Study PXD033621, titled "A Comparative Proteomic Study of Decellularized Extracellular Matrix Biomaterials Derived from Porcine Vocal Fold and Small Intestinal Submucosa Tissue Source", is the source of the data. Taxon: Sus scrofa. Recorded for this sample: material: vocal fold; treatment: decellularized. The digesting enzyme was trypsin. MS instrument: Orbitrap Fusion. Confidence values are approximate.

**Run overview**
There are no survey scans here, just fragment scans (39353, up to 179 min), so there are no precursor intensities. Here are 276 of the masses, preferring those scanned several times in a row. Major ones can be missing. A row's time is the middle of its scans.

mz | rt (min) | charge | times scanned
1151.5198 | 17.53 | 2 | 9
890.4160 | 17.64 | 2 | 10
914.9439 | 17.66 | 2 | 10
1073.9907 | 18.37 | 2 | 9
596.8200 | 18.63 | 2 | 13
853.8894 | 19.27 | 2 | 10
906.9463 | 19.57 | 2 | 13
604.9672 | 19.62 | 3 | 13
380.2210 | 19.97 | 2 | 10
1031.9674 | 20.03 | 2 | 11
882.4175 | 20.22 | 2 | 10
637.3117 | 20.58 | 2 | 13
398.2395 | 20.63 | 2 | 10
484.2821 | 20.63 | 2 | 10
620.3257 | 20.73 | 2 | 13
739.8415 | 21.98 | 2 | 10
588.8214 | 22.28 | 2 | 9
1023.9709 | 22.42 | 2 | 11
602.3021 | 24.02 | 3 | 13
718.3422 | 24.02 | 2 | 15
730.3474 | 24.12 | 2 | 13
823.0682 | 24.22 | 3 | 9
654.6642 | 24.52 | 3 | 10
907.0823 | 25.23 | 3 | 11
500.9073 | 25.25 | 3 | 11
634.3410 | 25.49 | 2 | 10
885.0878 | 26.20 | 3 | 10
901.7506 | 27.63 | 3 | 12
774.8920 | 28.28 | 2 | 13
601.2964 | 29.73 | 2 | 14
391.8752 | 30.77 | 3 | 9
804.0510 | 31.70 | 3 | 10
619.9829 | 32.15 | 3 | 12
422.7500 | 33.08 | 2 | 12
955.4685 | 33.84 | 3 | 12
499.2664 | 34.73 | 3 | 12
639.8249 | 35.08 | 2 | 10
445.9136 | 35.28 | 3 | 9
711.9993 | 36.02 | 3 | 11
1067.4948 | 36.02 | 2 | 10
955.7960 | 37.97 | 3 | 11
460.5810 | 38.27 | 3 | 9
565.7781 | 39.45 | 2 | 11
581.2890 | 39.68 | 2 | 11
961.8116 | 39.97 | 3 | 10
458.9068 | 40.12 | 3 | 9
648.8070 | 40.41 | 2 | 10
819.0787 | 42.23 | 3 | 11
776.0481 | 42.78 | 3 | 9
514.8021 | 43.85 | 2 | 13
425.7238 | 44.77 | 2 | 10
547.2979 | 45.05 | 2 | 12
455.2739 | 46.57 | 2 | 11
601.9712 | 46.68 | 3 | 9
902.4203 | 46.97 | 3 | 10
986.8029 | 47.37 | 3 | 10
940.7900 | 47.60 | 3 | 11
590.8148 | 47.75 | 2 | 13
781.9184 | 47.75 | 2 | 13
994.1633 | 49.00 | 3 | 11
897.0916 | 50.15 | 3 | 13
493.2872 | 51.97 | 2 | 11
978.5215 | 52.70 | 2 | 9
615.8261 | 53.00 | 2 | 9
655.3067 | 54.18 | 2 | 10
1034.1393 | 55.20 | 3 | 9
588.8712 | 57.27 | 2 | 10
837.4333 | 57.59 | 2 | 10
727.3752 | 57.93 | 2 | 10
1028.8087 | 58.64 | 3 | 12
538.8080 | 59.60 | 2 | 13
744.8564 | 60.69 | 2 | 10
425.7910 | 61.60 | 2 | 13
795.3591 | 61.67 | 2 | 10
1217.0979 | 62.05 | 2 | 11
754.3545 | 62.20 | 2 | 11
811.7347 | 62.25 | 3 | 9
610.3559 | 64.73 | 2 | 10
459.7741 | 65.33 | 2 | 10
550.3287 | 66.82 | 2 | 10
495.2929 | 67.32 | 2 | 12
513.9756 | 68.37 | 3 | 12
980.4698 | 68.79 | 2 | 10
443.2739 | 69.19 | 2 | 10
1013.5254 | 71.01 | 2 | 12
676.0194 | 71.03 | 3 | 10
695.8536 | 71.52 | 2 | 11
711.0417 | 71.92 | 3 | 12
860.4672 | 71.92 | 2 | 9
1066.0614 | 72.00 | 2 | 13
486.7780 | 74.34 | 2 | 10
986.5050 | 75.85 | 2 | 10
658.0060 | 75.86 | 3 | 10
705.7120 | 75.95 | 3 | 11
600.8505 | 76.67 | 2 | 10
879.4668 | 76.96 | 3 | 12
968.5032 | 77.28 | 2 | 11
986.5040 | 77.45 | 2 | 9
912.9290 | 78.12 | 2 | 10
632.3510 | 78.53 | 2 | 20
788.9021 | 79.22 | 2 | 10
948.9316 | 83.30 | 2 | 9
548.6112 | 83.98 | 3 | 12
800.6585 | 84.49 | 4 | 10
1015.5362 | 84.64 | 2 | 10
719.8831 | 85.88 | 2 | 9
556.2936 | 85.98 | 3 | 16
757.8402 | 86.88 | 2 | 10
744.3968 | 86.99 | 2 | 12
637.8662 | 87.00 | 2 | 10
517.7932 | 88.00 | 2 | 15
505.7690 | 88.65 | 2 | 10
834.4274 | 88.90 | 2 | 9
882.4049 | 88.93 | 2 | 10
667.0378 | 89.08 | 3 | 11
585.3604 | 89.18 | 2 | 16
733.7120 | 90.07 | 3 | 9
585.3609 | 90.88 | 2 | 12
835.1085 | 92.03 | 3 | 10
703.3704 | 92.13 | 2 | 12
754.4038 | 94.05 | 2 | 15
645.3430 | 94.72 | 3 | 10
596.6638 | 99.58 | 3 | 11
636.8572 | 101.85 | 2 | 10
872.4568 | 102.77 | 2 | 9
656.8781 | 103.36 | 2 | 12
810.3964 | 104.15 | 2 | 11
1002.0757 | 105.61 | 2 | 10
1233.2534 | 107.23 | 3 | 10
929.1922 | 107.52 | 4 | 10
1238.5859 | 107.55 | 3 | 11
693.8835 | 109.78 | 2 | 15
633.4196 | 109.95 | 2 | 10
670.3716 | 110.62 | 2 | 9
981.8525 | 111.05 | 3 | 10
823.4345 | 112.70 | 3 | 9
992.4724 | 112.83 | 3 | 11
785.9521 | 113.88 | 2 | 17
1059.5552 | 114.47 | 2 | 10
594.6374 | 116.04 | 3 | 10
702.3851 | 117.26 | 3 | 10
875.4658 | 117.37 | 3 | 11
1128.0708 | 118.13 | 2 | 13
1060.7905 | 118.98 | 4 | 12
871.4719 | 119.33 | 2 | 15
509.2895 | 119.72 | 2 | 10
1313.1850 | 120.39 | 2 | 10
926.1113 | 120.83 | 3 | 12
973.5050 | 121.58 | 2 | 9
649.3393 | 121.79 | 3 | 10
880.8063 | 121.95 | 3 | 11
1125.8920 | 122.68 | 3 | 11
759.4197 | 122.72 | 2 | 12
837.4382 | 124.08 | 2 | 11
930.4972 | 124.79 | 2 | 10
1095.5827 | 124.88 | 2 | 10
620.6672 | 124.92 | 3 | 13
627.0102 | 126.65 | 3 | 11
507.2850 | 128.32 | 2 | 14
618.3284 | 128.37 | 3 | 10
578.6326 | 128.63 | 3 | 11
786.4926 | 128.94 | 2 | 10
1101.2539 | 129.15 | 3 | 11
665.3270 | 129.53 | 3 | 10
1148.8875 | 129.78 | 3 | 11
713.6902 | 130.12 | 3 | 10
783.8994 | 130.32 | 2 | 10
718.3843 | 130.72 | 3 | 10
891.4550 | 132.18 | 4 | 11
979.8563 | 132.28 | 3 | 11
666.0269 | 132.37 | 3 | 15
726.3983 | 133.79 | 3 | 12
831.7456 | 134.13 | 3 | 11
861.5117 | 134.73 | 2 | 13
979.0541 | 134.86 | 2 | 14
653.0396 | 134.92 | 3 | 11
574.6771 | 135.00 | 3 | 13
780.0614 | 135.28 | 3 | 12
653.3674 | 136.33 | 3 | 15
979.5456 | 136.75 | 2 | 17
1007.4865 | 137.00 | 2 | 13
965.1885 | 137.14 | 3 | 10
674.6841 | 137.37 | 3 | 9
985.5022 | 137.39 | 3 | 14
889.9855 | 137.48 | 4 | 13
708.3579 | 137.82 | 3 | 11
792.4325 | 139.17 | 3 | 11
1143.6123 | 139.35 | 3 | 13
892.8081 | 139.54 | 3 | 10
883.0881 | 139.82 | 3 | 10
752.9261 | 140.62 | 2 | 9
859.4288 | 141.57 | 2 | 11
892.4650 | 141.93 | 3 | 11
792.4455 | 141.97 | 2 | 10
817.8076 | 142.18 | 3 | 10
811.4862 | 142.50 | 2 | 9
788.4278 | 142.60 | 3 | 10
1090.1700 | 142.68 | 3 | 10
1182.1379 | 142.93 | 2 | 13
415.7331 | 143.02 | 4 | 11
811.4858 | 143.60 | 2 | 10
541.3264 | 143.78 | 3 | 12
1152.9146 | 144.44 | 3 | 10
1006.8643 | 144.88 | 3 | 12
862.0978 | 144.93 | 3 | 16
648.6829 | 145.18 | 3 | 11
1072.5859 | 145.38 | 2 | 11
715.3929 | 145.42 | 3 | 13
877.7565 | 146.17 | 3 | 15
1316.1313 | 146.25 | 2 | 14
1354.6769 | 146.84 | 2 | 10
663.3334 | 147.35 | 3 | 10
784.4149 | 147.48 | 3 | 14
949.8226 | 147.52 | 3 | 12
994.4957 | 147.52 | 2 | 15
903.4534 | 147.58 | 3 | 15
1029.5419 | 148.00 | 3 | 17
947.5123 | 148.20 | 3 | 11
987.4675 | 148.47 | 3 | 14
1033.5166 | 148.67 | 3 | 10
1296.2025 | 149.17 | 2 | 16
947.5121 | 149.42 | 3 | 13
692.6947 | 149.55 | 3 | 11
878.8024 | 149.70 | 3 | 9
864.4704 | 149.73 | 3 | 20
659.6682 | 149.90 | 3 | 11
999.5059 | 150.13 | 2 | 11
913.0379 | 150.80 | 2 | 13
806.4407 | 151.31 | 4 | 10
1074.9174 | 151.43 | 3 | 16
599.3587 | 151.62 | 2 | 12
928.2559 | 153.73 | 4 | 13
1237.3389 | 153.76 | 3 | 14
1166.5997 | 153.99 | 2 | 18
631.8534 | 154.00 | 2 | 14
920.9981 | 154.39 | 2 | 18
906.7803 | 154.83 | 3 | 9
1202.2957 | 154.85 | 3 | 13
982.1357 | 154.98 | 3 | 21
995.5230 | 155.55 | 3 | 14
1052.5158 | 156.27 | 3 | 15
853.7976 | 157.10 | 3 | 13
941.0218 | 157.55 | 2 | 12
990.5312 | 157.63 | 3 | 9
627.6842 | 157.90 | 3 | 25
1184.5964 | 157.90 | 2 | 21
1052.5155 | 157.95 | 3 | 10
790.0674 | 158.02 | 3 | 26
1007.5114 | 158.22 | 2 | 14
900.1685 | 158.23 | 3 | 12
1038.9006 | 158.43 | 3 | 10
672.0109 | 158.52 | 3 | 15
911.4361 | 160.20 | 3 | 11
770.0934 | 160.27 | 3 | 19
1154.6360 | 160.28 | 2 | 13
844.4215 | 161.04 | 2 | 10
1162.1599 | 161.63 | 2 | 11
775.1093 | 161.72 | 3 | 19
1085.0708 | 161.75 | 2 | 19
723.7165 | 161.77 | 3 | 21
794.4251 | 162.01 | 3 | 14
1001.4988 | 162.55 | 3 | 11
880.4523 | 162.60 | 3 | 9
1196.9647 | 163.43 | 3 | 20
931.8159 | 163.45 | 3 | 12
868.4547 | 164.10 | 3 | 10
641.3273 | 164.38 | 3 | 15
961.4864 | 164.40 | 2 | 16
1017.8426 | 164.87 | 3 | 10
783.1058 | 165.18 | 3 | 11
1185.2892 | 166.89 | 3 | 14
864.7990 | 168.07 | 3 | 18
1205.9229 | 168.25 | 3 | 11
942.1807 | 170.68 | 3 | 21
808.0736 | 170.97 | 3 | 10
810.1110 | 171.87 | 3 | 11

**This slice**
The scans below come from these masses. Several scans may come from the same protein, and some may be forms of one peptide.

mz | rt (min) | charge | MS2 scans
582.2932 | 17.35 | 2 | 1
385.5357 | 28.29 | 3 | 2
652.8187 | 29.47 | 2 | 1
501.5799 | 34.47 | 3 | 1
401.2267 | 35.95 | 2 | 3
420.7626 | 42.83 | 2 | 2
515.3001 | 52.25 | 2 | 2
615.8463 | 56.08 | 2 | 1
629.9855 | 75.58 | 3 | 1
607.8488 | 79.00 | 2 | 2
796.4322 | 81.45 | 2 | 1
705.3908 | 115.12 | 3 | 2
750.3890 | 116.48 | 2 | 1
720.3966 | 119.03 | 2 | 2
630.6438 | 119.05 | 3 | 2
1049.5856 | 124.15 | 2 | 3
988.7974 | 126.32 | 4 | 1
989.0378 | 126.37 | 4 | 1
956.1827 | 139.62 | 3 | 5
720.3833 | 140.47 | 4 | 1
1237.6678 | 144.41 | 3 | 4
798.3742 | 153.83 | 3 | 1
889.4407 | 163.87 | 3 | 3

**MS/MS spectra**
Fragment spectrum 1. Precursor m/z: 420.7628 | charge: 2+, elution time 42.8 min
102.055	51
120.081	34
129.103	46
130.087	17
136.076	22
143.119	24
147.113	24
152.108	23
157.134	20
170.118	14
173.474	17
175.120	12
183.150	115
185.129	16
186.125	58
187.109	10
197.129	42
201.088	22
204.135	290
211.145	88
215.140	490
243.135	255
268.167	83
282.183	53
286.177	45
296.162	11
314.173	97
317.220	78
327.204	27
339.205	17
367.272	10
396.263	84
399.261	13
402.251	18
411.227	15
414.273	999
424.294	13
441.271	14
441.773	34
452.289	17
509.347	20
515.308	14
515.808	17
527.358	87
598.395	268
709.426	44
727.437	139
Leading candidate: LEALPLGK (firm, 99%)
Peak identities:
102.055	51	immonium E
120.081	34	?
129.103	46	y1-18
130.087	17	y1-17
136.076	22	?
143.119	24	?
147.113	24	y1
152.108	23	?
157.134	20	internal AL-28
170.118	14	?
173.474	17	?
175.120	12	?
183.150	115	internal LP-28
185.129	16	internal AL
186.125	58	y2-18
187.109	10	y2-17
197.129	42	?
201.088	22	internal EA
204.135	290	y2
211.145	88	internal LP
215.140	490	a2
243.135	255	b2
268.167	83	internal PLG
282.183	53	internal ALP
286.177	45	a3
296.162	11	b3-18
314.173	97	b3
317.220	78	y3
327.204	27	?
339.205	17	?
367.272	10	?
396.263	84	y4-18
399.261	13	?
402.251	18	?
411.227	15	internal EALP
414.273	999	y4
424.294	13	?
441.271	14	?
441.773	34	?
452.289	17	?
509.347	20	?
515.308	14	?
515.808	17	?
527.358	87	y5
598.395	268	y6
709.426	44	y7-18
727.437	139	y7

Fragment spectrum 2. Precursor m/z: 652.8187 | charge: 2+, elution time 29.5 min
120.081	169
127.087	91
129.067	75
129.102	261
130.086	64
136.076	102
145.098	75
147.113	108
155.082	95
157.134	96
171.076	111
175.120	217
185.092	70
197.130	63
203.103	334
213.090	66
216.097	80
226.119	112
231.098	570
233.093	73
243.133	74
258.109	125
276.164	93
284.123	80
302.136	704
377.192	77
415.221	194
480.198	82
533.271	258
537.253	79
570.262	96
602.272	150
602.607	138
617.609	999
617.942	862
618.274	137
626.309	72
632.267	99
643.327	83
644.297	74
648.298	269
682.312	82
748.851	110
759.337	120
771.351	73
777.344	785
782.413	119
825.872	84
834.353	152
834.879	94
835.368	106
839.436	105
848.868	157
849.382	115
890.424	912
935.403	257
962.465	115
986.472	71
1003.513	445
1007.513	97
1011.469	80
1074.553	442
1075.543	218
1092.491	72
Leading candidate: TEALLEDEQTR (firm, 99%)
Peak identities:
120.081	169	?
127.087	91	?
129.067	75	?
129.102	261	?
130.086	64	?
136.076	102	?
145.098	75	?
147.113	108	?
155.082	95	?
157.134	96	?
171.076	111	?
175.120	217	y1
185.092	70	?
197.130	63	?
203.103	334	a2
213.090	66	b2-18
216.097	80	?
226.119	112	?
231.098	570	b2
233.093	73	?
243.133	74	internal LE
258.109	125	internal EQ
276.164	93	y2
284.123	80	b3-18
302.136	704	b3
377.192	77	?
415.221	194	b4
480.198	82	?
533.271	258	y4
537.253	79	?
570.262	96	?
602.272	150	?
602.607	138	?
617.609	999	?
617.942	862	?
618.274	137	?
626.309	72	?
632.267	99	?
643.327	83	?
644.297	74	?
648.298	269	y5
682.312	82	?
748.851	110	?
759.337	120	y6-18
771.351	73	?
777.344	785	y6
782.413	119	?
825.872	84	?
834.353	152	?
834.879	94	?
835.368	106	?
839.436	105	?
848.868	157	?
849.382	115	?
890.424	912	y7
935.403	257	?
962.465	115	?
986.472	71	y8-17
1003.513	445	y8
1007.513	97	?
1011.469	80	b9-18
1074.553	442	y9
1075.543	218	?
1092.491	72	?

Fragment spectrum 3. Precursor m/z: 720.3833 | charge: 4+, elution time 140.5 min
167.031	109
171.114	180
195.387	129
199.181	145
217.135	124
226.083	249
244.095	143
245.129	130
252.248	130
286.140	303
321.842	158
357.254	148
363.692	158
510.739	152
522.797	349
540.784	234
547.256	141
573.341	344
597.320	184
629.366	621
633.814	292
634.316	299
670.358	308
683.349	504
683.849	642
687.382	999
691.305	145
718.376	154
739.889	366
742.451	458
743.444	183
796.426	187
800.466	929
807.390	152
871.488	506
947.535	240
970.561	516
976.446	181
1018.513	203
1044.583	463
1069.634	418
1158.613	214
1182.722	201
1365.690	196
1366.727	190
Leading candidate: LGDPAEYAHLAQVIIENPFLNGEVIR (good, 90%)
Peak identities:
167.031	109	?
171.114	180	b2
195.387	129	?
199.181	145	?
217.135	124	internal PF-28
226.083	249	internal EN-18
244.095	143	internal EN
245.129	130	internal PF
252.248	130	?
286.140	303	b3
321.842	158	?
357.254	148	?
363.692	158	?
510.739	152	?
522.797	349	y9^2+
540.784	234	?
547.256	141	?
573.341	344	y5
597.320	184	?
629.366	621	?
633.814	292	b12^2+
634.316	299	b12^2+ iso1
670.358	308	y6-17
683.349	504	b13^2+
683.849	642	b13^2+ iso1
687.382	999	y6
691.305	145	?
718.376	154	?
739.889	366	b14^2+
742.451	458	?
743.444	183	?
796.426	187	b15^2+
800.466	929	y7
807.390	152	?
871.488	506	?
947.535	240	y8
970.561	516	?
976.446	181	?
1018.513	203	?
1044.583	463	y9
1069.634	418	?
1158.613	214	y10
1182.722	201	?
1365.690	196	b13
1366.727	190	?

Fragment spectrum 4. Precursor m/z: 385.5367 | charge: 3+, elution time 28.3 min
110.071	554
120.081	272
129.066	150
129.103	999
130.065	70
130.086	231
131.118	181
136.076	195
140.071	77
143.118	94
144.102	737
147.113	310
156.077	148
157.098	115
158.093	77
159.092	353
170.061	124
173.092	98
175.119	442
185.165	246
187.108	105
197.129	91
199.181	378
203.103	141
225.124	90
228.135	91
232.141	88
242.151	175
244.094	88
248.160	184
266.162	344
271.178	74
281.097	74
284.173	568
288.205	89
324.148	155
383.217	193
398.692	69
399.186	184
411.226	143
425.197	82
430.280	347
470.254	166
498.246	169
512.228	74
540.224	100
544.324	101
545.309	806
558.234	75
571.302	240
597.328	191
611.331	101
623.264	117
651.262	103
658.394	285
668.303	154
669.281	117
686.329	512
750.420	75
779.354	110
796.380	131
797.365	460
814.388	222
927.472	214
Leading candidate: AGVLQDTWHK (firm, 99%)
Peak identities:
110.071	554	immonium H
120.081	272	?
129.066	150	b2
129.103	999	y1-18
130.065	70	?
130.086	231	y1-17
131.118	181	?
136.076	195	?
140.071	77	?
143.118	94	?
144.102	737	?
147.113	310	y1
156.077	148	?
157.098	115	?
158.093	77	?
159.092	353	immonium W
170.061	124	?
173.092	98	?
175.119	442	?
185.165	246	?
187.108	105	?
197.129	91	?
199.181	378	?
203.103	141	?
225.124	90	?
228.135	91	b3
232.141	88	?
242.151	175	?
244.094	88	?
248.160	184	?
266.162	344	y2-18
271.178	74	?
281.097	74	?
284.173	568	y2
288.205	89	?
324.148	155	?
383.217	193	?
398.692	69	y6-18^2+
399.186	184	y6-17^2+
411.226	143	?
425.197	82	internal TWH
430.280	347	?
470.254	166	y3
498.246	169	?
512.228	74	?
540.224	100	internal DTWH
544.324	101	?
545.309	806	?
558.234	75	?
571.302	240	y4
597.328	191	?
611.331	101	?
623.264	117	?
651.262	103	?
658.394	285	?
668.303	154	?
669.281	117	?
686.329	512	y5
750.420	75	?
779.354	110	?
796.380	131	y6-18
797.365	460	y6-17
814.388	222	y6
927.472	214	y7

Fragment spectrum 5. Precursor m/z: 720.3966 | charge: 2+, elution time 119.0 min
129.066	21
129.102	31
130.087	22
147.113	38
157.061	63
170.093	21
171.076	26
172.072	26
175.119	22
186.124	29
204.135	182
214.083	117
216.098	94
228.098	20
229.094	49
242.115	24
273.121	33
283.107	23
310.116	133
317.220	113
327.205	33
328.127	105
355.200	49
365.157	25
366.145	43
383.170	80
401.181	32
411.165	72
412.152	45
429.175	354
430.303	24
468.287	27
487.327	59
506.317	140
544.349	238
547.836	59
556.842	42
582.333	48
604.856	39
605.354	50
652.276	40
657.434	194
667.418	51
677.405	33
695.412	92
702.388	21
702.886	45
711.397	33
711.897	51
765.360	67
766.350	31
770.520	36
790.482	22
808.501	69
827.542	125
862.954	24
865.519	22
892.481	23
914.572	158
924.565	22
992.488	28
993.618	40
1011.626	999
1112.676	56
Leading candidate: (+27.99)-AGGNTPSGLLGGLLGK (fair, 65%)
Peak identities:
129.066	21	a2
129.102	31	y1-18
130.087	22	y1-17
147.113	38	y1
157.061	63	b2
170.093	21	?
171.076	26	?
172.072	26	internal GN
175.119	22	?
186.124	29	y2-18
204.135	182	y2
214.083	117	b3
216.098	94	internal NT
228.098	20	?
229.094	49	internal GGN
242.115	24	internal PSG
273.121	33	internal GNT
283.107	23	?
310.116	133	b4-18
317.220	113	y3
327.205	33	?
328.127	105	b4
355.200	49	internal PSGL
365.157	25	?
366.145	43	?
383.170	80	?
401.181	32	a5
411.165	72	b5-18
412.152	45	b5-17
429.175	354	b5
430.303	24	y4
468.287	27	internal PSGLL
487.327	59	y5
506.317	140	y11^2+
544.349	238	y6
547.836	59	y12-18^2+
556.842	42	y12^2+
582.333	48	?
604.856	39	y13-18^2+
605.354	50	y13-17^2+
652.276	40	b8-18
657.434	194	y7
667.418	51	?
677.405	33	?
695.412	92	?
702.388	21	?
702.886	45	?
711.397	33	precursor-18^2+
711.897	51	precursor-18^2+ iso1
765.360	67	b9-18
766.350	31	?
770.520	36	y8
790.482	22	?
808.501	69	?
827.542	125	y9
862.954	24	?
865.519	22	?
892.481	23	?
914.572	158	y10
924.565	22	?
992.488	28	b12-18
993.618	40	y11-18
1011.626	999	y11
1112.676	56	y12

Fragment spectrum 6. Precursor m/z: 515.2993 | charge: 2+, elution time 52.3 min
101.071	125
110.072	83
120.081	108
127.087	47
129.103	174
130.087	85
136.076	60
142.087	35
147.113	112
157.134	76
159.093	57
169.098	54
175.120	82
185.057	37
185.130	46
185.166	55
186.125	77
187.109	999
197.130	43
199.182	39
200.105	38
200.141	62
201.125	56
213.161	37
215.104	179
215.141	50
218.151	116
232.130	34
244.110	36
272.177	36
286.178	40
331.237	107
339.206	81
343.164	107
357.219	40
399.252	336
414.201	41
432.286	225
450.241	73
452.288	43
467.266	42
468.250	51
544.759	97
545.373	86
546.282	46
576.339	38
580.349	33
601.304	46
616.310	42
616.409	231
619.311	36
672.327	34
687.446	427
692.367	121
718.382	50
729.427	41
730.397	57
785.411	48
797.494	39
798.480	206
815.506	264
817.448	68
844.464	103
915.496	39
Leading candidate: DVQAALTLAK (firm, 99%)
Peak identities:
101.071	125	immonium Q
110.072	83	?
120.081	108	?
127.087	47	?
129.103	174	y1-18
130.087	85	y1-17
136.076	60	?
142.087	35	?
147.113	112	y1
157.134	76	internal AL-28
159.093	57	?
169.098	54	?
175.120	82	?
185.057	37	?
185.130	46	internal AL
185.166	55	?
186.125	77	?
187.109	999	a2
197.130	43	internal LT-18
199.182	39	?
200.105	38	internal QA
200.141	62	y2-18
201.125	56	y2-17
213.161	37	?
215.104	179	b2
215.141	50	internal LT
218.151	116	y2
232.130	34	?
244.110	36	?
272.177	36	?
286.178	40	internal ALT
331.237	107	y3
339.206	81	?
343.164	107	b3
357.219	40	internal AALT
399.252	336	y8-18^2+
414.201	41	b4
432.286	225	y4
450.241	73	?
452.288	43	?
467.266	42	?
468.250	51	?
544.759	97	?
545.373	86	y5
546.282	46	?
576.339	38	?
580.349	33	?
601.304	46	?
616.310	42	?
616.409	231	y6
619.311	36	?
672.327	34	?
687.446	427	y7
692.367	121	?
718.382	50	?
729.427	41	?
730.397	57	?
785.411	48	?
797.494	39	y8-18
798.480	206	y8-17
815.506	264	y8
817.448	68	?
844.464	103	?
915.496	39	?

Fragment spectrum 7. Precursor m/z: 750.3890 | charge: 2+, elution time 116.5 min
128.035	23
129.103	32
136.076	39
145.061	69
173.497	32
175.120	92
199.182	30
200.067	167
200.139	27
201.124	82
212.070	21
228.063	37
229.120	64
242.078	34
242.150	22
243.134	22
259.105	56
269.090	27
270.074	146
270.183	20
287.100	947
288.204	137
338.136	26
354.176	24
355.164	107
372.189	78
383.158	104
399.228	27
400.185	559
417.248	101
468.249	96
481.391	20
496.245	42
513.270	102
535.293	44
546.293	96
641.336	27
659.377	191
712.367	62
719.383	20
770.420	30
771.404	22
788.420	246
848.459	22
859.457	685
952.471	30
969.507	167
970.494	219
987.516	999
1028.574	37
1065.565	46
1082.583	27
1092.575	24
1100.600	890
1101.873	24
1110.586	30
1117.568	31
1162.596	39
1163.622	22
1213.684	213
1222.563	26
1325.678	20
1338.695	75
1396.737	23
Leading candidate: unidentified

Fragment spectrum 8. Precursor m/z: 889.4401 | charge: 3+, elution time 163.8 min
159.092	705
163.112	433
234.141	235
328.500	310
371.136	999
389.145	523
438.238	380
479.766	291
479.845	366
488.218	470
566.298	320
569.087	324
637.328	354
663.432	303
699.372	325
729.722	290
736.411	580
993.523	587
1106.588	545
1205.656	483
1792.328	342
Leading candidate: DSWVFGGIDPTSGAAVLQEVAQSFGK (good, 90%)
Peak identities:
159.092	705	immonium W
163.112	433	?
234.141	235	?
328.500	310	?
371.136	999	b3-18
389.145	523	b3
438.238	380	y4
479.766	291	?
479.845	366	?
488.218	470	b4
566.298	320	y5
569.087	324	?
637.328	354	y6
663.432	303	?
699.372	325	?
729.722	290	?
736.411	580	y7
993.523	587	y9
1106.588	545	y10
1205.656	483	y11
1792.328	342	?

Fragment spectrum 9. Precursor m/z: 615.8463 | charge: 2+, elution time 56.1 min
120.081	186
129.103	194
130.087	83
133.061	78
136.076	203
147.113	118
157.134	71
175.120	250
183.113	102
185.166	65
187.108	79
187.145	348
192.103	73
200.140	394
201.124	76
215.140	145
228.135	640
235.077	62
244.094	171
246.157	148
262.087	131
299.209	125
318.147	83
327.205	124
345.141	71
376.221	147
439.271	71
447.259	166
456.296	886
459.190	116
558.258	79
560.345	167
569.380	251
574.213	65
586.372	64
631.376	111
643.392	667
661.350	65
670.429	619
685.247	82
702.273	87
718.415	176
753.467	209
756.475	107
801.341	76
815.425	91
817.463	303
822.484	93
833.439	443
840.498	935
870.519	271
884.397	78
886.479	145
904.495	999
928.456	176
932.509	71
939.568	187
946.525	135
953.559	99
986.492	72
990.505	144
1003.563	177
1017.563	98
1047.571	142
Leading candidate: GGIVSM(+15.99)TLPIAR (firm, 99%)
Peak identities:
120.081	186	?
129.103	194	?
130.087	83	?
133.061	78	?
136.076	203	?
147.113	118	?
157.134	71	?
175.120	250	y1
183.113	102	?
185.166	65	?
187.108	79	?
187.145	348	?
192.103	73	?
200.140	394	a3
201.124	76	?
215.140	145	?
228.135	640	b3
235.077	62	?
244.094	171	?
246.157	148	y2
262.087	131	?
299.209	125	a4
318.147	83	?
327.205	124	b4
345.141	71	?
376.221	147	?
439.271	71	y4-17
447.259	166	?
456.296	886	y4
459.190	116	?
558.258	79	?
560.345	167	?
569.380	251	y5
574.213	65	?
586.372	64	?
631.376	111	?
643.392	667	?
661.350	65	?
670.429	619	y6
685.247	82	?
702.273	87	?
718.415	176	?
753.467	209	y7-64
756.475	107	?
801.341	76	?
815.425	91	?
817.463	303	y7
822.484	93	?
833.439	443	?
840.498	935	y8-64
870.519	271	?
884.397	78	?
886.479	145	y8-18
904.495	999	y8
928.456	176	?
932.509	71	?
939.568	187	y9-64
946.525	135	?
953.559	99	?
986.492	72	?
990.505	144	?
1003.563	177	y9
1017.563	98	?
1047.571	142	?
Likely co-fragmented peptide: TLM(+15.99)NLGGLAVAR, 2+, precursor 616.35. Ions: b2 215.140, y6 586.372, y7 643.392, y8 756.475, y9 870.519

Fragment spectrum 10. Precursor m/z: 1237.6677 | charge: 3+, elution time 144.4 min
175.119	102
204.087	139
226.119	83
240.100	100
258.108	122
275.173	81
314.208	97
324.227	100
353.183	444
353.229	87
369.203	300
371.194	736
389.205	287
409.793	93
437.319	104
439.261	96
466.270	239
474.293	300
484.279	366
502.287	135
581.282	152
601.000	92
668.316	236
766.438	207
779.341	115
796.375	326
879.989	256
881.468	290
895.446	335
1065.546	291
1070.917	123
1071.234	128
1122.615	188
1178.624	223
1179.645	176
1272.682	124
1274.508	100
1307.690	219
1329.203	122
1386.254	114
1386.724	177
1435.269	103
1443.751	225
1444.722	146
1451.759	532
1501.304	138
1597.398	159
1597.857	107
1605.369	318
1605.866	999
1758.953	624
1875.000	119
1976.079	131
Leading candidate: LSSTIPLLNDIVDLQ(+0.98)ITDPQLLELGLVQSPDGHR (fair, 70%); or LSSTIPLLN(+0.98)DIVDLQITDPQLLELGLVQSPDGHR (speculative, 10%)
Peak identities (top candidate):
175.119	102	y1
204.087	139	?
226.119	83	internal PQ
240.100	100	?
258.108	122	?
275.173	81	?
314.208	97	?
324.227	100	?
353.183	444	?
353.229	87	?
369.203	300	y3
371.194	736	b4-18
389.205	287	b4
409.793	93	?
437.319	104	?
439.261	96	?
466.270	239	?
474.293	300	a5
484.279	366	b5-18
502.287	135	b5
581.282	152	y5
601.000	92	?
668.316	236	y6
766.438	207	?
779.341	115	y7-17
796.375	326	y7
879.989	256	y16^2+
881.468	290	?
895.446	335	y8
1065.546	291	y10
1070.917	123	?
1071.234	128	?
1122.615	188	?
1178.624	223	y11
1179.645	176	?
1272.682	124	y23^2+
1274.508	100	?
1307.690	219	y12
1329.203	122	y24^2+
1386.254	114	?
1386.724	177	y25^2+
1435.269	103	?
1443.751	225	y26^2+
1444.722	146	?
1451.759	532	?
1501.304	138	?
1597.398	159	?
1597.857	107	?
1605.369	318	y29^2+
1605.866	999	b15-18
1758.953	624	y16
1875.000	119	?
1976.079	131	?

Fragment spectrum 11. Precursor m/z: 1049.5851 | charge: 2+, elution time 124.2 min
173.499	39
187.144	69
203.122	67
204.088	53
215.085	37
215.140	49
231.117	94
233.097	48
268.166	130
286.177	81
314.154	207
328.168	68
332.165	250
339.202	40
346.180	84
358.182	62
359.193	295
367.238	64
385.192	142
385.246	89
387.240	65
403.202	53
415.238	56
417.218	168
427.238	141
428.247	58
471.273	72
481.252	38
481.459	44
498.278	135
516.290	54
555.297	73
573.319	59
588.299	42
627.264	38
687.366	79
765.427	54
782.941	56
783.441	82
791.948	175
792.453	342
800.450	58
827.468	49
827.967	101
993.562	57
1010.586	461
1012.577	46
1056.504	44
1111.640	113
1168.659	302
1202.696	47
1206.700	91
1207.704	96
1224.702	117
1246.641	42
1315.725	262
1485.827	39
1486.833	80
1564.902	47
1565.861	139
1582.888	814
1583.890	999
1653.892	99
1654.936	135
Leading candidate: VMTIAPGLFGTPLLNTLPDK (firm, 99%)
Peak identities:
173.499	39	?
187.144	69	internal TI-28
203.122	67	a2
204.088	53	?
215.085	37	internal MT-18
215.140	49	internal TI
231.117	94	b2
233.097	48	internal MT
268.166	130	internal PGL
286.177	81	internal TIA
314.154	207	b3-18
328.168	68	internal MTI-18
332.165	250	b3
339.202	40	internal IAPG
346.180	84	internal MTI
358.182	62	?
359.193	295	y3
367.238	64	?
385.192	142	?
385.246	89	?
387.240	65	?
403.202	53	?
415.238	56	internal PGLF
417.218	168	internal MTIA
427.238	141	b4-18
428.247	58	?
471.273	72	?
481.252	38	?
481.459	44	?
498.278	135	b5-18
516.290	54	b5
555.297	73	?
573.319	59	y5
588.299	42	?
627.264	38	?
687.366	79	y6
765.427	54	b8-18
782.941	56	y15-18^2+
783.441	82	b8
791.948	175	y15^2+
792.453	342	?
800.450	58	y7
827.468	49	y16^2+
827.967	101	?
993.562	57	y9-17
1010.586	461	y9
1012.577	46	?
1056.504	44	?
1111.640	113	y10
1168.659	302	y11
1202.696	47	?
1206.700	91	?
1207.704	96	?
1224.702	117	?
1246.641	42	?
1315.725	262	y12
1485.827	39	y14
1486.833	80	?
1564.902	47	y15-18
1565.861	139	y15-17
1582.888	814	y15
1583.890	999	y15 iso1
1653.892	99	?
1654.936	135	?

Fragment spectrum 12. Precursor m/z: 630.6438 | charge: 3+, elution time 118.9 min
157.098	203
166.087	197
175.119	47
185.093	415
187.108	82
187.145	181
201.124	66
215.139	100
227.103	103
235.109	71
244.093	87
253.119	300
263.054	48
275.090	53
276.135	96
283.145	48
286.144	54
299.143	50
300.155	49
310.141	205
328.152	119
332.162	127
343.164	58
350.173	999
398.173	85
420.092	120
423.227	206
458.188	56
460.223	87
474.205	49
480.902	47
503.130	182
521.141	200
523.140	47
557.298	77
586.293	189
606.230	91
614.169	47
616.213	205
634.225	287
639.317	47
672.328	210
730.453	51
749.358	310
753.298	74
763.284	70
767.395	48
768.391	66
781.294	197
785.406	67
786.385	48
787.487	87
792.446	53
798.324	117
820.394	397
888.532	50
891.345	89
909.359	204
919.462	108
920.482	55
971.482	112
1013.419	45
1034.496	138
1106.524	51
Leading candidate: TLNEVDIADVAYYFEK (firm, 99%)
Peak identities:
157.098	203	?
166.087	197	?
175.119	47	?
185.093	415	?
187.108	82	?
187.145	181	a2
201.124	66	?
215.139	100	b2
227.103	103	?
235.109	71	?
244.093	87	?
253.119	300	?
263.054	48	?
275.090	53	?
276.135	96	?
283.145	48	?
286.144	54	internal ADV
299.143	50	?
300.155	49	internal DIA
310.141	205	?
328.152	119	?
332.162	127	?
343.164	58	internal NEV
350.173	999	?
398.173	85	internal AYY
420.092	120	?
423.227	206	y3
458.188	56	?
460.223	87	?
474.205	49	internal YYF
480.902	47	?
503.130	182	?
521.141	200	?
523.140	47	?
557.298	77	b5
586.293	189	y4
606.230	91	?
614.169	47	?
616.213	205	?
634.225	287	?
639.317	47	?
672.328	210	b6
730.453	51	?
749.358	310	y5
753.298	74	?
763.284	70	?
767.395	48	b7-18
768.391	66	b7-17
781.294	197	?
785.406	67	b7
786.385	48	?
787.487	87	?
792.446	53	?
798.324	117	?
820.394	397	y6
888.532	50	?
891.345	89	?
909.359	204	?
919.462	108	y7
920.482	55	?
971.482	112	b9
1013.419	45	?
1034.496	138	y8
1106.524	51	?

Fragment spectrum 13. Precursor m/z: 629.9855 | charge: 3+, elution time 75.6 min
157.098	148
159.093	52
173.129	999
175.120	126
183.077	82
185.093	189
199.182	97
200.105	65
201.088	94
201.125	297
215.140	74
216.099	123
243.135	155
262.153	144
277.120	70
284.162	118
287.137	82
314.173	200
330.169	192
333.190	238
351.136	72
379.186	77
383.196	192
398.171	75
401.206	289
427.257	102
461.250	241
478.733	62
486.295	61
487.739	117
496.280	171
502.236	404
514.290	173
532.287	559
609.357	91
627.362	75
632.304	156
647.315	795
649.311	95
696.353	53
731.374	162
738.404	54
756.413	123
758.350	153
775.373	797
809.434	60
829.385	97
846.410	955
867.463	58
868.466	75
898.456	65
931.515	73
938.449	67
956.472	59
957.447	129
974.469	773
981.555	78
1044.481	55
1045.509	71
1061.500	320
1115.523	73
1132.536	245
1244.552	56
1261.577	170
Leading candidate: SIEALLEASQAQDAQASR (firm, 99%)
Peak identities:
157.098	148	?
159.093	52	?
173.129	999	a2
175.120	126	y1
183.077	82	internal EA-18
185.093	189	?
199.182	97	?
200.105	65	internal QA
201.088	94	internal EA
201.125	297	b2
215.140	74	internal IE-28
216.099	123	internal SQ
243.135	155	internal IE
262.153	144	y2
277.120	70	?
284.162	118	?
287.137	82	internal ASQ
314.173	200	internal IEA
330.169	192	b3
333.190	238	y3
351.136	72	?
379.186	77	y7-18^2+
383.196	192	b4-18
398.171	75	?
401.206	289	b4
427.257	102	internal IEAL
461.250	241	y4
478.733	62	y9-18^2+
486.295	61	a5
487.739	117	y9^2+
496.280	171	b5-18
502.236	404	?
514.290	173	b5
532.287	559	y5
609.357	91	?
627.362	75	?
632.304	156	?
647.315	795	y6
649.311	95	?
696.353	53	?
731.374	162	?
738.404	54	b7-18
756.413	123	b7
758.350	153	y7-17
775.373	797	y7
809.434	60	?
829.385	97	y8-17
846.410	955	y8
867.463	58	?
868.466	75	?
898.456	65	?
931.515	73	?
938.449	67	?
956.472	59	?
957.447	129	y9-17
974.469	773	y9
981.555	78	?
1044.481	55	y10-17
1045.509	71	?
1061.500	320	y10
1115.523	73	y11-17
1132.536	245	y11
1244.552	56	y12-17
1261.577	170	y12

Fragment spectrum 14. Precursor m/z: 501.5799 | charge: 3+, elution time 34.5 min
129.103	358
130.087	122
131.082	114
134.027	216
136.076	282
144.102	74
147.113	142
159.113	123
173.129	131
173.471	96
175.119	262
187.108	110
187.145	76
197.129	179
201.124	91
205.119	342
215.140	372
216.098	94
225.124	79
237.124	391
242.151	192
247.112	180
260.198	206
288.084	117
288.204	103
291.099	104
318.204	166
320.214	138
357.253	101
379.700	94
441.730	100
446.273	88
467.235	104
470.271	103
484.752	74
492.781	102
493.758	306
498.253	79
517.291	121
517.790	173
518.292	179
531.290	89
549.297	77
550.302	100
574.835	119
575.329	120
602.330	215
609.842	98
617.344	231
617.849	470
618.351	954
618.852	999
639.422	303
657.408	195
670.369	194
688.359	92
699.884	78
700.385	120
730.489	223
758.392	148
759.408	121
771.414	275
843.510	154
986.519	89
Leading candidate: ELC(+58.01)LSQTSHASLR (firm, 99%)
Peak identities:
129.103	358	?
130.087	122	?
131.082	114	?
134.027	216	?
136.076	282	?
144.102	74	?
147.113	142	?
159.113	123	?
173.129	131	?
173.471	96	?
175.119	262	y1
187.108	110	?
187.145	76	?
197.129	179	?
201.124	91	?
205.119	342	?
215.140	372	a2
216.098	94	?
225.124	79	b2-18
237.124	391	?
242.151	192	?
247.112	180	?
260.198	206	?
288.084	117	?
288.204	103	y2
291.099	104	?
318.204	166	?
320.214	138	?
357.253	101	?
379.700	94	?
441.730	100	y8-17^2+
446.273	88	y4
467.235	104	?
470.271	103	?
484.752	74	y9-18^2+
492.781	102	?
493.758	306	y9^2+
498.253	79	?
517.291	121	?
517.790	173	?
518.292	179	?
531.290	89	?
549.297	77	?
550.302	100	y10^2+
574.835	119	?
575.329	120	?
602.330	215	?
609.842	98	?
617.344	231	?
617.849	470	?
618.351	954	?
618.852	999	?
639.422	303	?
657.408	195	?
670.369	194	y6
688.359	92	?
699.884	78	?
700.385	120	?
730.489	223	?
758.392	148	?
759.408	121	?
771.414	275	y7
843.510	154	?
986.519	89	y9

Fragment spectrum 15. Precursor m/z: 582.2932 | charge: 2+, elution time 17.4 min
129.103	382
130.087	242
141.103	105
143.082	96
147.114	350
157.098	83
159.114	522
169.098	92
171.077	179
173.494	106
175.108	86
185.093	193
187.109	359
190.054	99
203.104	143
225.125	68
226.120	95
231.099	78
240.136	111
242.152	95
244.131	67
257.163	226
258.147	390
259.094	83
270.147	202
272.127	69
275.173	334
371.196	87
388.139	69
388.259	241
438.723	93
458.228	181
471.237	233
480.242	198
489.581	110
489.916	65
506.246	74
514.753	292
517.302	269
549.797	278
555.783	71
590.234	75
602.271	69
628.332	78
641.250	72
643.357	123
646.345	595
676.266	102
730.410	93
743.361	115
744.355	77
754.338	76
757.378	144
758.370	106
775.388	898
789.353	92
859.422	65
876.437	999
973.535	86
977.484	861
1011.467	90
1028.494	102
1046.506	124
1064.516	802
Leading candidate: VSTTEEELQK (firm, 99%)
Peak identities:
129.103	382	y1-18
130.087	242	y1-17
141.103	105	?
143.082	96	?
147.114	350	y1
157.098	83	?
159.114	522	a2
169.098	92	b2-18
171.077	179	?
173.494	106	?
175.108	86	internal TT-28
185.093	193	internal TT-18
187.109	359	b2
190.054	99	?
203.104	143	internal TT
225.125	68	?
226.120	95	?
231.099	78	internal TE
240.136	111	?
242.152	95	internal LQ
244.131	67	?
257.163	226	y2-18
258.147	390	y2-17
259.094	83	internal EE
270.147	202	b3-18
272.127	69	?
275.173	334	y2
371.196	87	b4-18
388.139	69	internal EEE
388.259	241	y3
438.723	93	y7^2+
458.228	181	?
471.237	233	?
480.242	198	y8-18^2+
489.581	110	?
489.916	65	?
506.246	74	?
514.753	292	?
517.302	269	y4
549.797	278	?
555.783	71	?
590.234	75	?
602.271	69	?
628.332	78	y5-18
641.250	72	?
643.357	123	?
646.345	595	y5
676.266	102	?
730.410	93	?
743.361	115	?
744.355	77	?
754.338	76	?
757.378	144	y6-18
758.370	106	?
775.388	898	y6
789.353	92	?
859.422	65	?
876.437	999	y7
973.535	86	?
977.484	861	y8
1011.467	90	?
1028.494	102	?
1046.506	124	y9-18
1064.516	802	y9

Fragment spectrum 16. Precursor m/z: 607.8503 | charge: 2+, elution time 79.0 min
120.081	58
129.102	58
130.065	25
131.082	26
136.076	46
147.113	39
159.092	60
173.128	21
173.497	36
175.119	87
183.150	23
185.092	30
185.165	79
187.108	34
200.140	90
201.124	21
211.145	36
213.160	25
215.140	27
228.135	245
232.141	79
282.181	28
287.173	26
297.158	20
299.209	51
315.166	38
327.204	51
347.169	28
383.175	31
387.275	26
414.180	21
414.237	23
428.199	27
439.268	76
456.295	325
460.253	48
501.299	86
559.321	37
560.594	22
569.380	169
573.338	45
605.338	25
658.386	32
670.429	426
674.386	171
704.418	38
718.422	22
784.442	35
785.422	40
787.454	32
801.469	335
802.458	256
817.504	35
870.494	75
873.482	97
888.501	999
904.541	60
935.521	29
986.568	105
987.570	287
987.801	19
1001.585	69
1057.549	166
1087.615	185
Compared with scan 9, this peptide measures about 15.99 Da lighter. Shared peaks include scan 9's b3, b4, y1, y4, y5 and y6. Shifted by that mass: scan 9's y7 to 801.469, y8 to 888.501, y9 to 987.570.
Leading candidate: GGIVSMTLPIAR (firm, 99%)
Peak identities:
120.081	58	?
129.102	58	?
130.065	25	?
131.082	26	?
136.076	46	?
147.113	39	?
159.092	60	?
173.128	21	?
173.497	36	?
175.119	87	y1
183.150	23	internal LP-28
185.092	30	?
185.165	79	internal IV-28
187.108	34	internal VS
200.140	90	a3
201.124	21	?
211.145	36	internal LP
213.160	25	internal IV
215.140	27	internal TL
228.135	245	b3
232.141	79	?
282.181	28	internal PIA
287.173	26	?
297.158	20	?
299.209	51	a4
315.166	38	?
327.204	51	b4
347.169	28	?
383.175	31	?
387.275	26	?
414.180	21	?
414.237	23	b5
428.199	27	?
439.268	76	y4-17
456.295	325	y4
460.253	48	?
501.299	86	?
559.321	37	?
560.594	22	?
569.380	169	y5
573.338	45	?
605.338	25	?
658.386	32	?
670.429	426	y6
674.386	171	?
704.418	38	?
718.422	22	?
784.442	35	y7-17
785.422	40	?
787.454	32	?
801.469	335	y7
802.458	256	?
817.504	35	?
870.494	75	y8-18
873.482	97	?
888.501	999	y8
904.541	60	?
935.521	29	?
986.568	105	?
987.570	287	y9
987.801	19	?
1001.585	69	?
1057.549	166	?
1087.615	185	?

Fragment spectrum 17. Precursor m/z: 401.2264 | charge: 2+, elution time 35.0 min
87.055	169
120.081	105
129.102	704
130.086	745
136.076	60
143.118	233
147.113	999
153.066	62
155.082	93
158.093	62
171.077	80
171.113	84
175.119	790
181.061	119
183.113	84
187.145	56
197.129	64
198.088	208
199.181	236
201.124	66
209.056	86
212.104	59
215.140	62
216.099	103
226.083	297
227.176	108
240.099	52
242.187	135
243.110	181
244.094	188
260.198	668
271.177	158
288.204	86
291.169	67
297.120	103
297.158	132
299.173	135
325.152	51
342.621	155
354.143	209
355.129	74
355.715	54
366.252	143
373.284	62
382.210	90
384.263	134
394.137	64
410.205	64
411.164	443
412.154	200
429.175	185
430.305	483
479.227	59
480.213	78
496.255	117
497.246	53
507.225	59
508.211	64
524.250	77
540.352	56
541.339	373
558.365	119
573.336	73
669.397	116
Leading candidate: NQEGLLK (firm, 98%)
Peak identities:
87.055	169	a1
120.081	105	?
129.102	704	y1-18
130.086	745	y1-17
136.076	60	?
143.118	233	internal GL-28
147.113	999	y1
153.066	62	?
155.082	93	?
158.093	62	?
171.077	80	?
171.113	84	internal GL
175.119	790	?
181.061	119	?
183.113	84	?
187.145	56	?
197.129	64	?
198.088	208	?
199.181	236	internal LL-28
201.124	66	?
209.056	86	?
212.104	59	?
215.140	62	?
216.099	103	?
226.083	297	b2-17
227.176	108	internal LL
240.099	52	?
242.187	135	y2-18
243.110	181	b2
244.094	188	?
260.198	668	y2
271.177	158	?
288.204	86	?
291.169	67	?
297.120	103	?
297.158	132	?
299.173	135	?
325.152	51	?
342.621	155	?
354.143	209	b3-18
355.129	74	b3-17
355.715	54	?
366.252	143	?
373.284	62	y3
382.210	90	?
384.263	134	?
394.137	64	?
410.205	64	?
411.164	443	b4-18
412.154	200	?
429.175	185	b4
430.305	483	y4
479.227	59	?
480.213	78	?
496.255	117	?
497.246	53	?
507.225	59	?
508.211	64	?
524.250	77	b5-18
540.352	56	?
541.339	373	y5-18
558.365	119	?
573.336	73	?
669.397	116	y6-18

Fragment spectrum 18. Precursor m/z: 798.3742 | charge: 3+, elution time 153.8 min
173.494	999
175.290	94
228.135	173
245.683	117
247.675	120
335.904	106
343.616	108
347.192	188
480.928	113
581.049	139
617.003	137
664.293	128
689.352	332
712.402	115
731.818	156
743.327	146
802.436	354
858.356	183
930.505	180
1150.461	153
Leading candidate: M(+15.99)TLEEQEQTQVEQDQVLEAK isolated at M+1 (speculative, 15%); or M(+15.99)TLEEQEQTQ(+0.98)VEQDQVLEAK (speculative, 15%); or M(+15.99)TLEEQ(+0.98)EQTQVEQDQVLEAK (speculative, 10%); or M(+15.99)TLEEQEQ(+0.98)TQVEQDQVLEAK (speculative, 10%)
Peak identities (top candidate):
173.494	999	?
175.290	94	?
228.135	173	?
245.683	117	?
247.675	120	?
335.904	106	?
343.616	108	?
347.192	188	y3
480.928	113	?
581.049	139	?
617.003	137	?
664.293	128	?
689.352	332	?
712.402	115	?
731.818	156	?
743.327	146	?
802.436	354	y7
858.356	183	?
930.505	180	y8
1150.461	153	?

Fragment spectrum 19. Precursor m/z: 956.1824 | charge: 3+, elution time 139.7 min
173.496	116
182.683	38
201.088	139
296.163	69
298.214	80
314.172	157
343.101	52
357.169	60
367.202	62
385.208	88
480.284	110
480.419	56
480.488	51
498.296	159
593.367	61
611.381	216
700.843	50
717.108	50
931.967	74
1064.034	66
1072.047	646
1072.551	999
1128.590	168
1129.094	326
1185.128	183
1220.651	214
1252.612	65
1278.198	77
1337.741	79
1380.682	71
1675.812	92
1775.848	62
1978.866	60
Leading candidate: EALLALLPALSVSAHQSYAEWLQEVK (good, 90%)
Peak identities:
173.496	116	?
182.683	38	?
201.088	139	b2
296.163	69	b3-18
298.214	80	internal ALL
314.172	157	b3
343.101	52	?
357.169	60	?
367.202	62	?
385.208	88	?
480.284	110	b5-18
480.419	56	?
480.488	51	?
498.296	159	b5
593.367	61	b6-18
611.381	216	b6
700.843	50	?
717.108	50	?
931.967	74	?
1064.034	66	?
1072.047	646	y19^2+
1072.551	999	y19^2+ iso1
1128.590	168	y20^2+
1129.094	326	y20^2+ iso1
1185.128	183	y21^2+
1220.651	214	y22^2+
1252.612	65	?
1278.198	77	?
1337.741	79	?
1380.682	71	y11
1675.812	92	y14
1775.848	62	?
1978.866	60	?

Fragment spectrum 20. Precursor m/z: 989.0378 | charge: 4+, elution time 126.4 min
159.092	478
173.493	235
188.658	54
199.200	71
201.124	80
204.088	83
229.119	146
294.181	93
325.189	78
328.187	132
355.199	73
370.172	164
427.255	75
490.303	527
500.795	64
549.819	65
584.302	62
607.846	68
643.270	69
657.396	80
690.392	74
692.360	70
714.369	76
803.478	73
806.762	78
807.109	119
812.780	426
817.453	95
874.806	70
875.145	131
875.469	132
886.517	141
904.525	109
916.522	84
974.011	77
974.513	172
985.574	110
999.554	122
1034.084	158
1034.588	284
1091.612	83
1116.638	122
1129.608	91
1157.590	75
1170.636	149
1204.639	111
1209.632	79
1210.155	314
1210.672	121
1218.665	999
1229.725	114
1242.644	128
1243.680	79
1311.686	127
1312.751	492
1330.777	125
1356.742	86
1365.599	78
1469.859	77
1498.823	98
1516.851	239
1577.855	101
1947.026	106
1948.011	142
Leading candidate: VEVVPGHVVTVLTWPGTNPTLSSILLNSHTDVVPVFK isolated at M+1 (tentative, 60%); or VEVVPGHVVTVLTWPGTN(+0.98)PTLSSILLNSHTDVVPVFK (speculative, 25%)
Peak identities (top candidate):
159.092	478	immonium W
173.493	235	?
188.658	54	?
199.200	71	?
201.124	80	a2
204.088	83	?
229.119	146	b2
294.181	93	y2
325.189	78	?
328.187	132	b3
355.199	73	?
370.172	164	internal PGTN
427.255	75	b4
490.303	527	y4
500.795	64	?
549.819	65	b11-18^2+
584.302	62	?
607.846	68	?
643.270	69	?
657.396	80	?
690.392	74	?
692.360	70	?
714.369	76	?
803.478	73	y7
806.762	78	?
807.109	119	?
812.780	426	y23^3+
817.453	95	b8
874.806	70	y24^3+
875.145	131	y24^3+ iso1
875.469	132	?
886.517	141	y8-18
904.525	109	y8
916.522	84	b9
974.011	77	?
974.513	172	?
985.574	110	?
999.554	122	b10-18
1034.084	158	y19^2+
1034.588	284	y19^2+ iso1
1091.612	83	?
1116.638	122	b11
1129.608	91	?
1157.590	75	?
1170.636	149	?
1204.639	111	?
1209.632	79	?
1210.155	314	y23-17^2+
1210.672	121	?
1218.665	999	y23^2+
1229.725	114	b12
1242.644	128	y11
1243.680	79	?
1311.686	127	y24^2+
1312.751	492	b13-18
1330.777	125	b13
1356.742	86	?
1365.599	78	?
1469.859	77	?
1498.823	98	b14-18
1516.851	239	b14
1577.855	101	?
1947.026	106	?
1948.011	142	?

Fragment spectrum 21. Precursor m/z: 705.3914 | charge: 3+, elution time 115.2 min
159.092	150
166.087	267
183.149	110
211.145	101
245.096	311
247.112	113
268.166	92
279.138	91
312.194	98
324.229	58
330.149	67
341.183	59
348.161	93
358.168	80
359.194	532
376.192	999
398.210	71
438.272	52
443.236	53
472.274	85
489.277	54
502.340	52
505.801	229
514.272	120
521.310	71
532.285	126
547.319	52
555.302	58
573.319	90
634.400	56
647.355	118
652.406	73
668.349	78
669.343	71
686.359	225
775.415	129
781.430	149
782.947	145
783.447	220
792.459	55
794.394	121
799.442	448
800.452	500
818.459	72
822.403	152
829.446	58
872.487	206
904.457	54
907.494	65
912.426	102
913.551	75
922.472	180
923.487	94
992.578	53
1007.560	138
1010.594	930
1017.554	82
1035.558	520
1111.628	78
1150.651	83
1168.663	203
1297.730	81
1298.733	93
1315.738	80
Compared with scan 11, this peptide measures about 16.00 Da heavier. The peaks in common include that scan's y3, y5, y7, y9, y10, y11 and y12. Moved by the same mass: that scan's b2 to 247.112, b3 to 348.161, b5 to 532.285, b8 to 799.442.
Leading candidate: VM(+15.99)TIAPGLFGTPLLNTLPDK (firm, 99%)
Peak identities:
159.092	150	?
166.087	267	?
183.149	110	internal PL-28
211.145	101	internal PL
245.096	311	?
247.112	113	b2
268.166	92	internal PGL
279.138	91	?
312.194	98	internal TPL
324.229	58	internal PLL
330.149	67	b3-18
341.183	59	y3-18
348.161	93	b3
358.168	80	?
359.194	532	y3
376.192	999	?
398.210	71	?
438.272	52	internal PLLN
443.236	53	b4-18
472.274	85	y4
489.277	54	?
502.340	52	?
505.801	229	y9^2+
514.272	120	b5-18
521.310	71	?
532.285	126	b5
547.319	52	y10-18^2+
555.302	58	?
573.319	90	y5
634.400	56	?
647.355	118	?
652.406	73	internal PLLNTL
668.349	78	b7-18
669.343	71	?
686.359	225	b7
775.415	129	?
781.430	149	b8-18
782.947	145	y15-18^2+
783.447	220	y15-17^2+
792.459	55	?
794.394	121	?
799.442	448	b8
800.452	500	y7
818.459	72	y16-18^2+
822.403	152	?
829.446	58	?
872.487	206	?
904.457	54	?
907.494	65	?
912.426	102	?
913.551	75	y8
922.472	180	?
923.487	94	?
992.578	53	y9-18
1007.560	138	?
1010.594	930	y9
1017.554	82	?
1035.558	520	?
1111.628	78	y10
1150.651	83	y11-18
1168.663	203	y11
1297.730	81	y12-18
1298.733	93	y12-18 iso1
1315.738	80	y12

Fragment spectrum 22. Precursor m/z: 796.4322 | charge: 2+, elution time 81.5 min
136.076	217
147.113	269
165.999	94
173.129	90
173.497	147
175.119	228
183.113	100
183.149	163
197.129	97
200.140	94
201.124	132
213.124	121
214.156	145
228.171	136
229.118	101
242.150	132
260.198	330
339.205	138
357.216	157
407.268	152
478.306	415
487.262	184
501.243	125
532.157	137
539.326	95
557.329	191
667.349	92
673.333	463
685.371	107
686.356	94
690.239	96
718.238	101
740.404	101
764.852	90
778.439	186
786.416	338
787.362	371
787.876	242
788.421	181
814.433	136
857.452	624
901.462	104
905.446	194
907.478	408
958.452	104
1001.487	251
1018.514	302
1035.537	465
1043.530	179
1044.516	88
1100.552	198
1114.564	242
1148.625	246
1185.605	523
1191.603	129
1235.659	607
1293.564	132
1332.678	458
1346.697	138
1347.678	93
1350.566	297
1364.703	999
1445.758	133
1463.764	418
Leading candidate: unknown

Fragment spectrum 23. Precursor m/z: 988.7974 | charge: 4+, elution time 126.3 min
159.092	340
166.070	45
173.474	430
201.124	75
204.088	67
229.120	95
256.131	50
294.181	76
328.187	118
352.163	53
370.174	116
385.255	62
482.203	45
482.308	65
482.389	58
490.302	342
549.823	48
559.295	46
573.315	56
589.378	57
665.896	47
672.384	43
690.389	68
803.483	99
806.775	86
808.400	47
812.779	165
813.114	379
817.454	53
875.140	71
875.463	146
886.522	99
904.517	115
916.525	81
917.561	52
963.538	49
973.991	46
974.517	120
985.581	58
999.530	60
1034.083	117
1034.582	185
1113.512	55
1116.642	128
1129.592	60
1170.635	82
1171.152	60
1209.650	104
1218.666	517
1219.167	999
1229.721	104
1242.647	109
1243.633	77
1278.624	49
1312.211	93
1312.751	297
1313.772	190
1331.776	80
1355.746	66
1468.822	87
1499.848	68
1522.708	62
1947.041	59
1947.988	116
Leading candidate: VEVVPGHVVTVLTWPGTNPTLSSILLNSHTDVVPVFK (good, 90%)
Peak identities:
159.092	340	immonium W
166.070	45	?
173.474	430	?
201.124	75	a2
204.088	67	?
229.120	95	b2
256.131	50	internal PGT
294.181	76	y2
328.187	118	b3
352.163	53	?
370.174	116	internal PGTN
385.255	62	?
482.203	45	?
482.308	65	?
482.389	58	?
490.302	342	y4
549.823	48	b11-18^2+
559.295	46	?
573.315	56	?
589.378	57	y5
665.896	47	b13^2+
672.384	43	?
690.389	68	?
803.483	99	?
806.775	86	?
808.400	47	?
812.779	165	y23^3+
813.114	379	y23^3+ iso1
817.454	53	b8
875.140	71	?
875.463	146	?
886.522	99	?
904.517	115	y8
916.525	81	b9
917.561	52	?
963.538	49	?
973.991	46	?
974.517	120	?
985.581	58	?
999.530	60	?
1034.083	117	y19^2+
1034.582	185	y19^2+ iso1
1113.512	55	?
1116.642	128	b11
1129.592	60	?
1170.635	82	?
1171.152	60	?
1209.650	104	y23-18^2+
1218.666	517	y23^2+
1219.167	999	y23^2+ iso1
1229.721	104	b12
1242.647	109	y11
1243.633	77	?
1278.624	49	?
1312.211	93	?
1312.751	297	b13-18
1313.772	190	?
1331.776	80	?
1355.746	66	y12
1468.822	87	y13
1499.848	68	?
1522.708	62	?
1947.041	59	?
1947.988	116	?

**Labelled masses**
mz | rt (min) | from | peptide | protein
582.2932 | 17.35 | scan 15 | VSTTEEELQK | Ribosome-binding protein 1 (A0A8D0NW26)
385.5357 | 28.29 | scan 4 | AGVLQDTWHK | Ribosome-binding protein 1 (A0A8D0NW26)
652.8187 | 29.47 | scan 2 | TEALLEDEQTR | Ribosome-binding protein 1 (A0A8D0NW26)
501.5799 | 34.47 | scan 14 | ELC(+58.01)LSQTSHASLR | Ribosome-binding protein 1 (A0A8D0NW26)
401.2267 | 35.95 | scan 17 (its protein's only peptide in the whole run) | NQEGLLK | Kinesin-like protein KIF20B isoform 1 (A0A480MKE4) (rests on one peptide)
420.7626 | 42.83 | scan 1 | LEALPLGK | BPIFA1
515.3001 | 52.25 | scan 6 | DVQAALTLAK | HSD17B10
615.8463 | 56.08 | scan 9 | GGIVSM(+15.99)TLPIAR | HSD17B10
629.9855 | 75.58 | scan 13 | SIEALLEASQAQDAQASR | Ribosome-binding protein 1 (A0A8D0NW26)
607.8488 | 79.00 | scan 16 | GGIVSMTLPIAR | HSD17B10
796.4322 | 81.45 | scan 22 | unknown | -
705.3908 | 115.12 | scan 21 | VM(+15.99)TIAPGLFGTPLLNTLPDK | HSD17B10
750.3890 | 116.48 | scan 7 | unknown | -
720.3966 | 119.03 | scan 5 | (+27.99)-AGGNTPSGLLGGLLGK (uncertain) | BPIFA1, if the peptide is right
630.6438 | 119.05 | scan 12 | TLNEVDIADVAYYFEK | TACSTD1
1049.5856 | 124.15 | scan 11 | VMTIAPGLFGTPLLNTLPDK | HSD17B10
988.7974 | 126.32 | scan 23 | VEVVPGHVVTVLTWPGTNPTLSSILLNSHTDVVPVFK | ACY1
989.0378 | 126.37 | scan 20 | VEVVPGHVVTVLTWPGTNPTLSSILLNSHTDVVPVFK isolated at M+1 (modification uncertain) | ACY1
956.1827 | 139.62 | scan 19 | EALLALLPALSVSAHQSYAEWLQEVK | Ribosome-binding protein 1 (A0A8D0NW26)
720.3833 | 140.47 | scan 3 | LGDPAEYAHLAQVIIENPFLNGEVIR | HSD17B10
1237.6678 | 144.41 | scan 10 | LSSTIPLLNDIVDLQ(+0.98)ITDPQLLELGLVQSPDGHR (uncertain) | BPIFA1, if the peptide is right
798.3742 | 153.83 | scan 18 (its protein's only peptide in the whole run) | M(+15.99)TLEEQEQTQVEQDQVLEAK isolated at M+1 (only a guess) | Kinesin-like protein KIF20B isoform 1 (A0A480MKE4), if the peptide is right (rests on one peptide)
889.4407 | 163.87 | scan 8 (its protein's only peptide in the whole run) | DSWVFGGIDPTSGAAVLQEVAQSFGK | NAALAD2 (rests on one peptide)

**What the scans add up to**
- Scans 2, 4, 13, 14, 15 and 19: 6 peptides of Ribosome-binding protein 1 (A0A8D0NW26). These scans cover residues 810-819, 1022-1034, 1091-1108, 1194-1219, 1288-1297 and 1425-1435 of its 1566 residues.
- Scans 3, 6, 9, 11, 16 and 21: 4 peptides of 3-hydroxyacyl-CoA dehydrogenase type-2 (HSD17B10, A0A8D1WB63). These scans cover residues 102-111, 205-216, 225-244 and 259-284 of its 293 residues.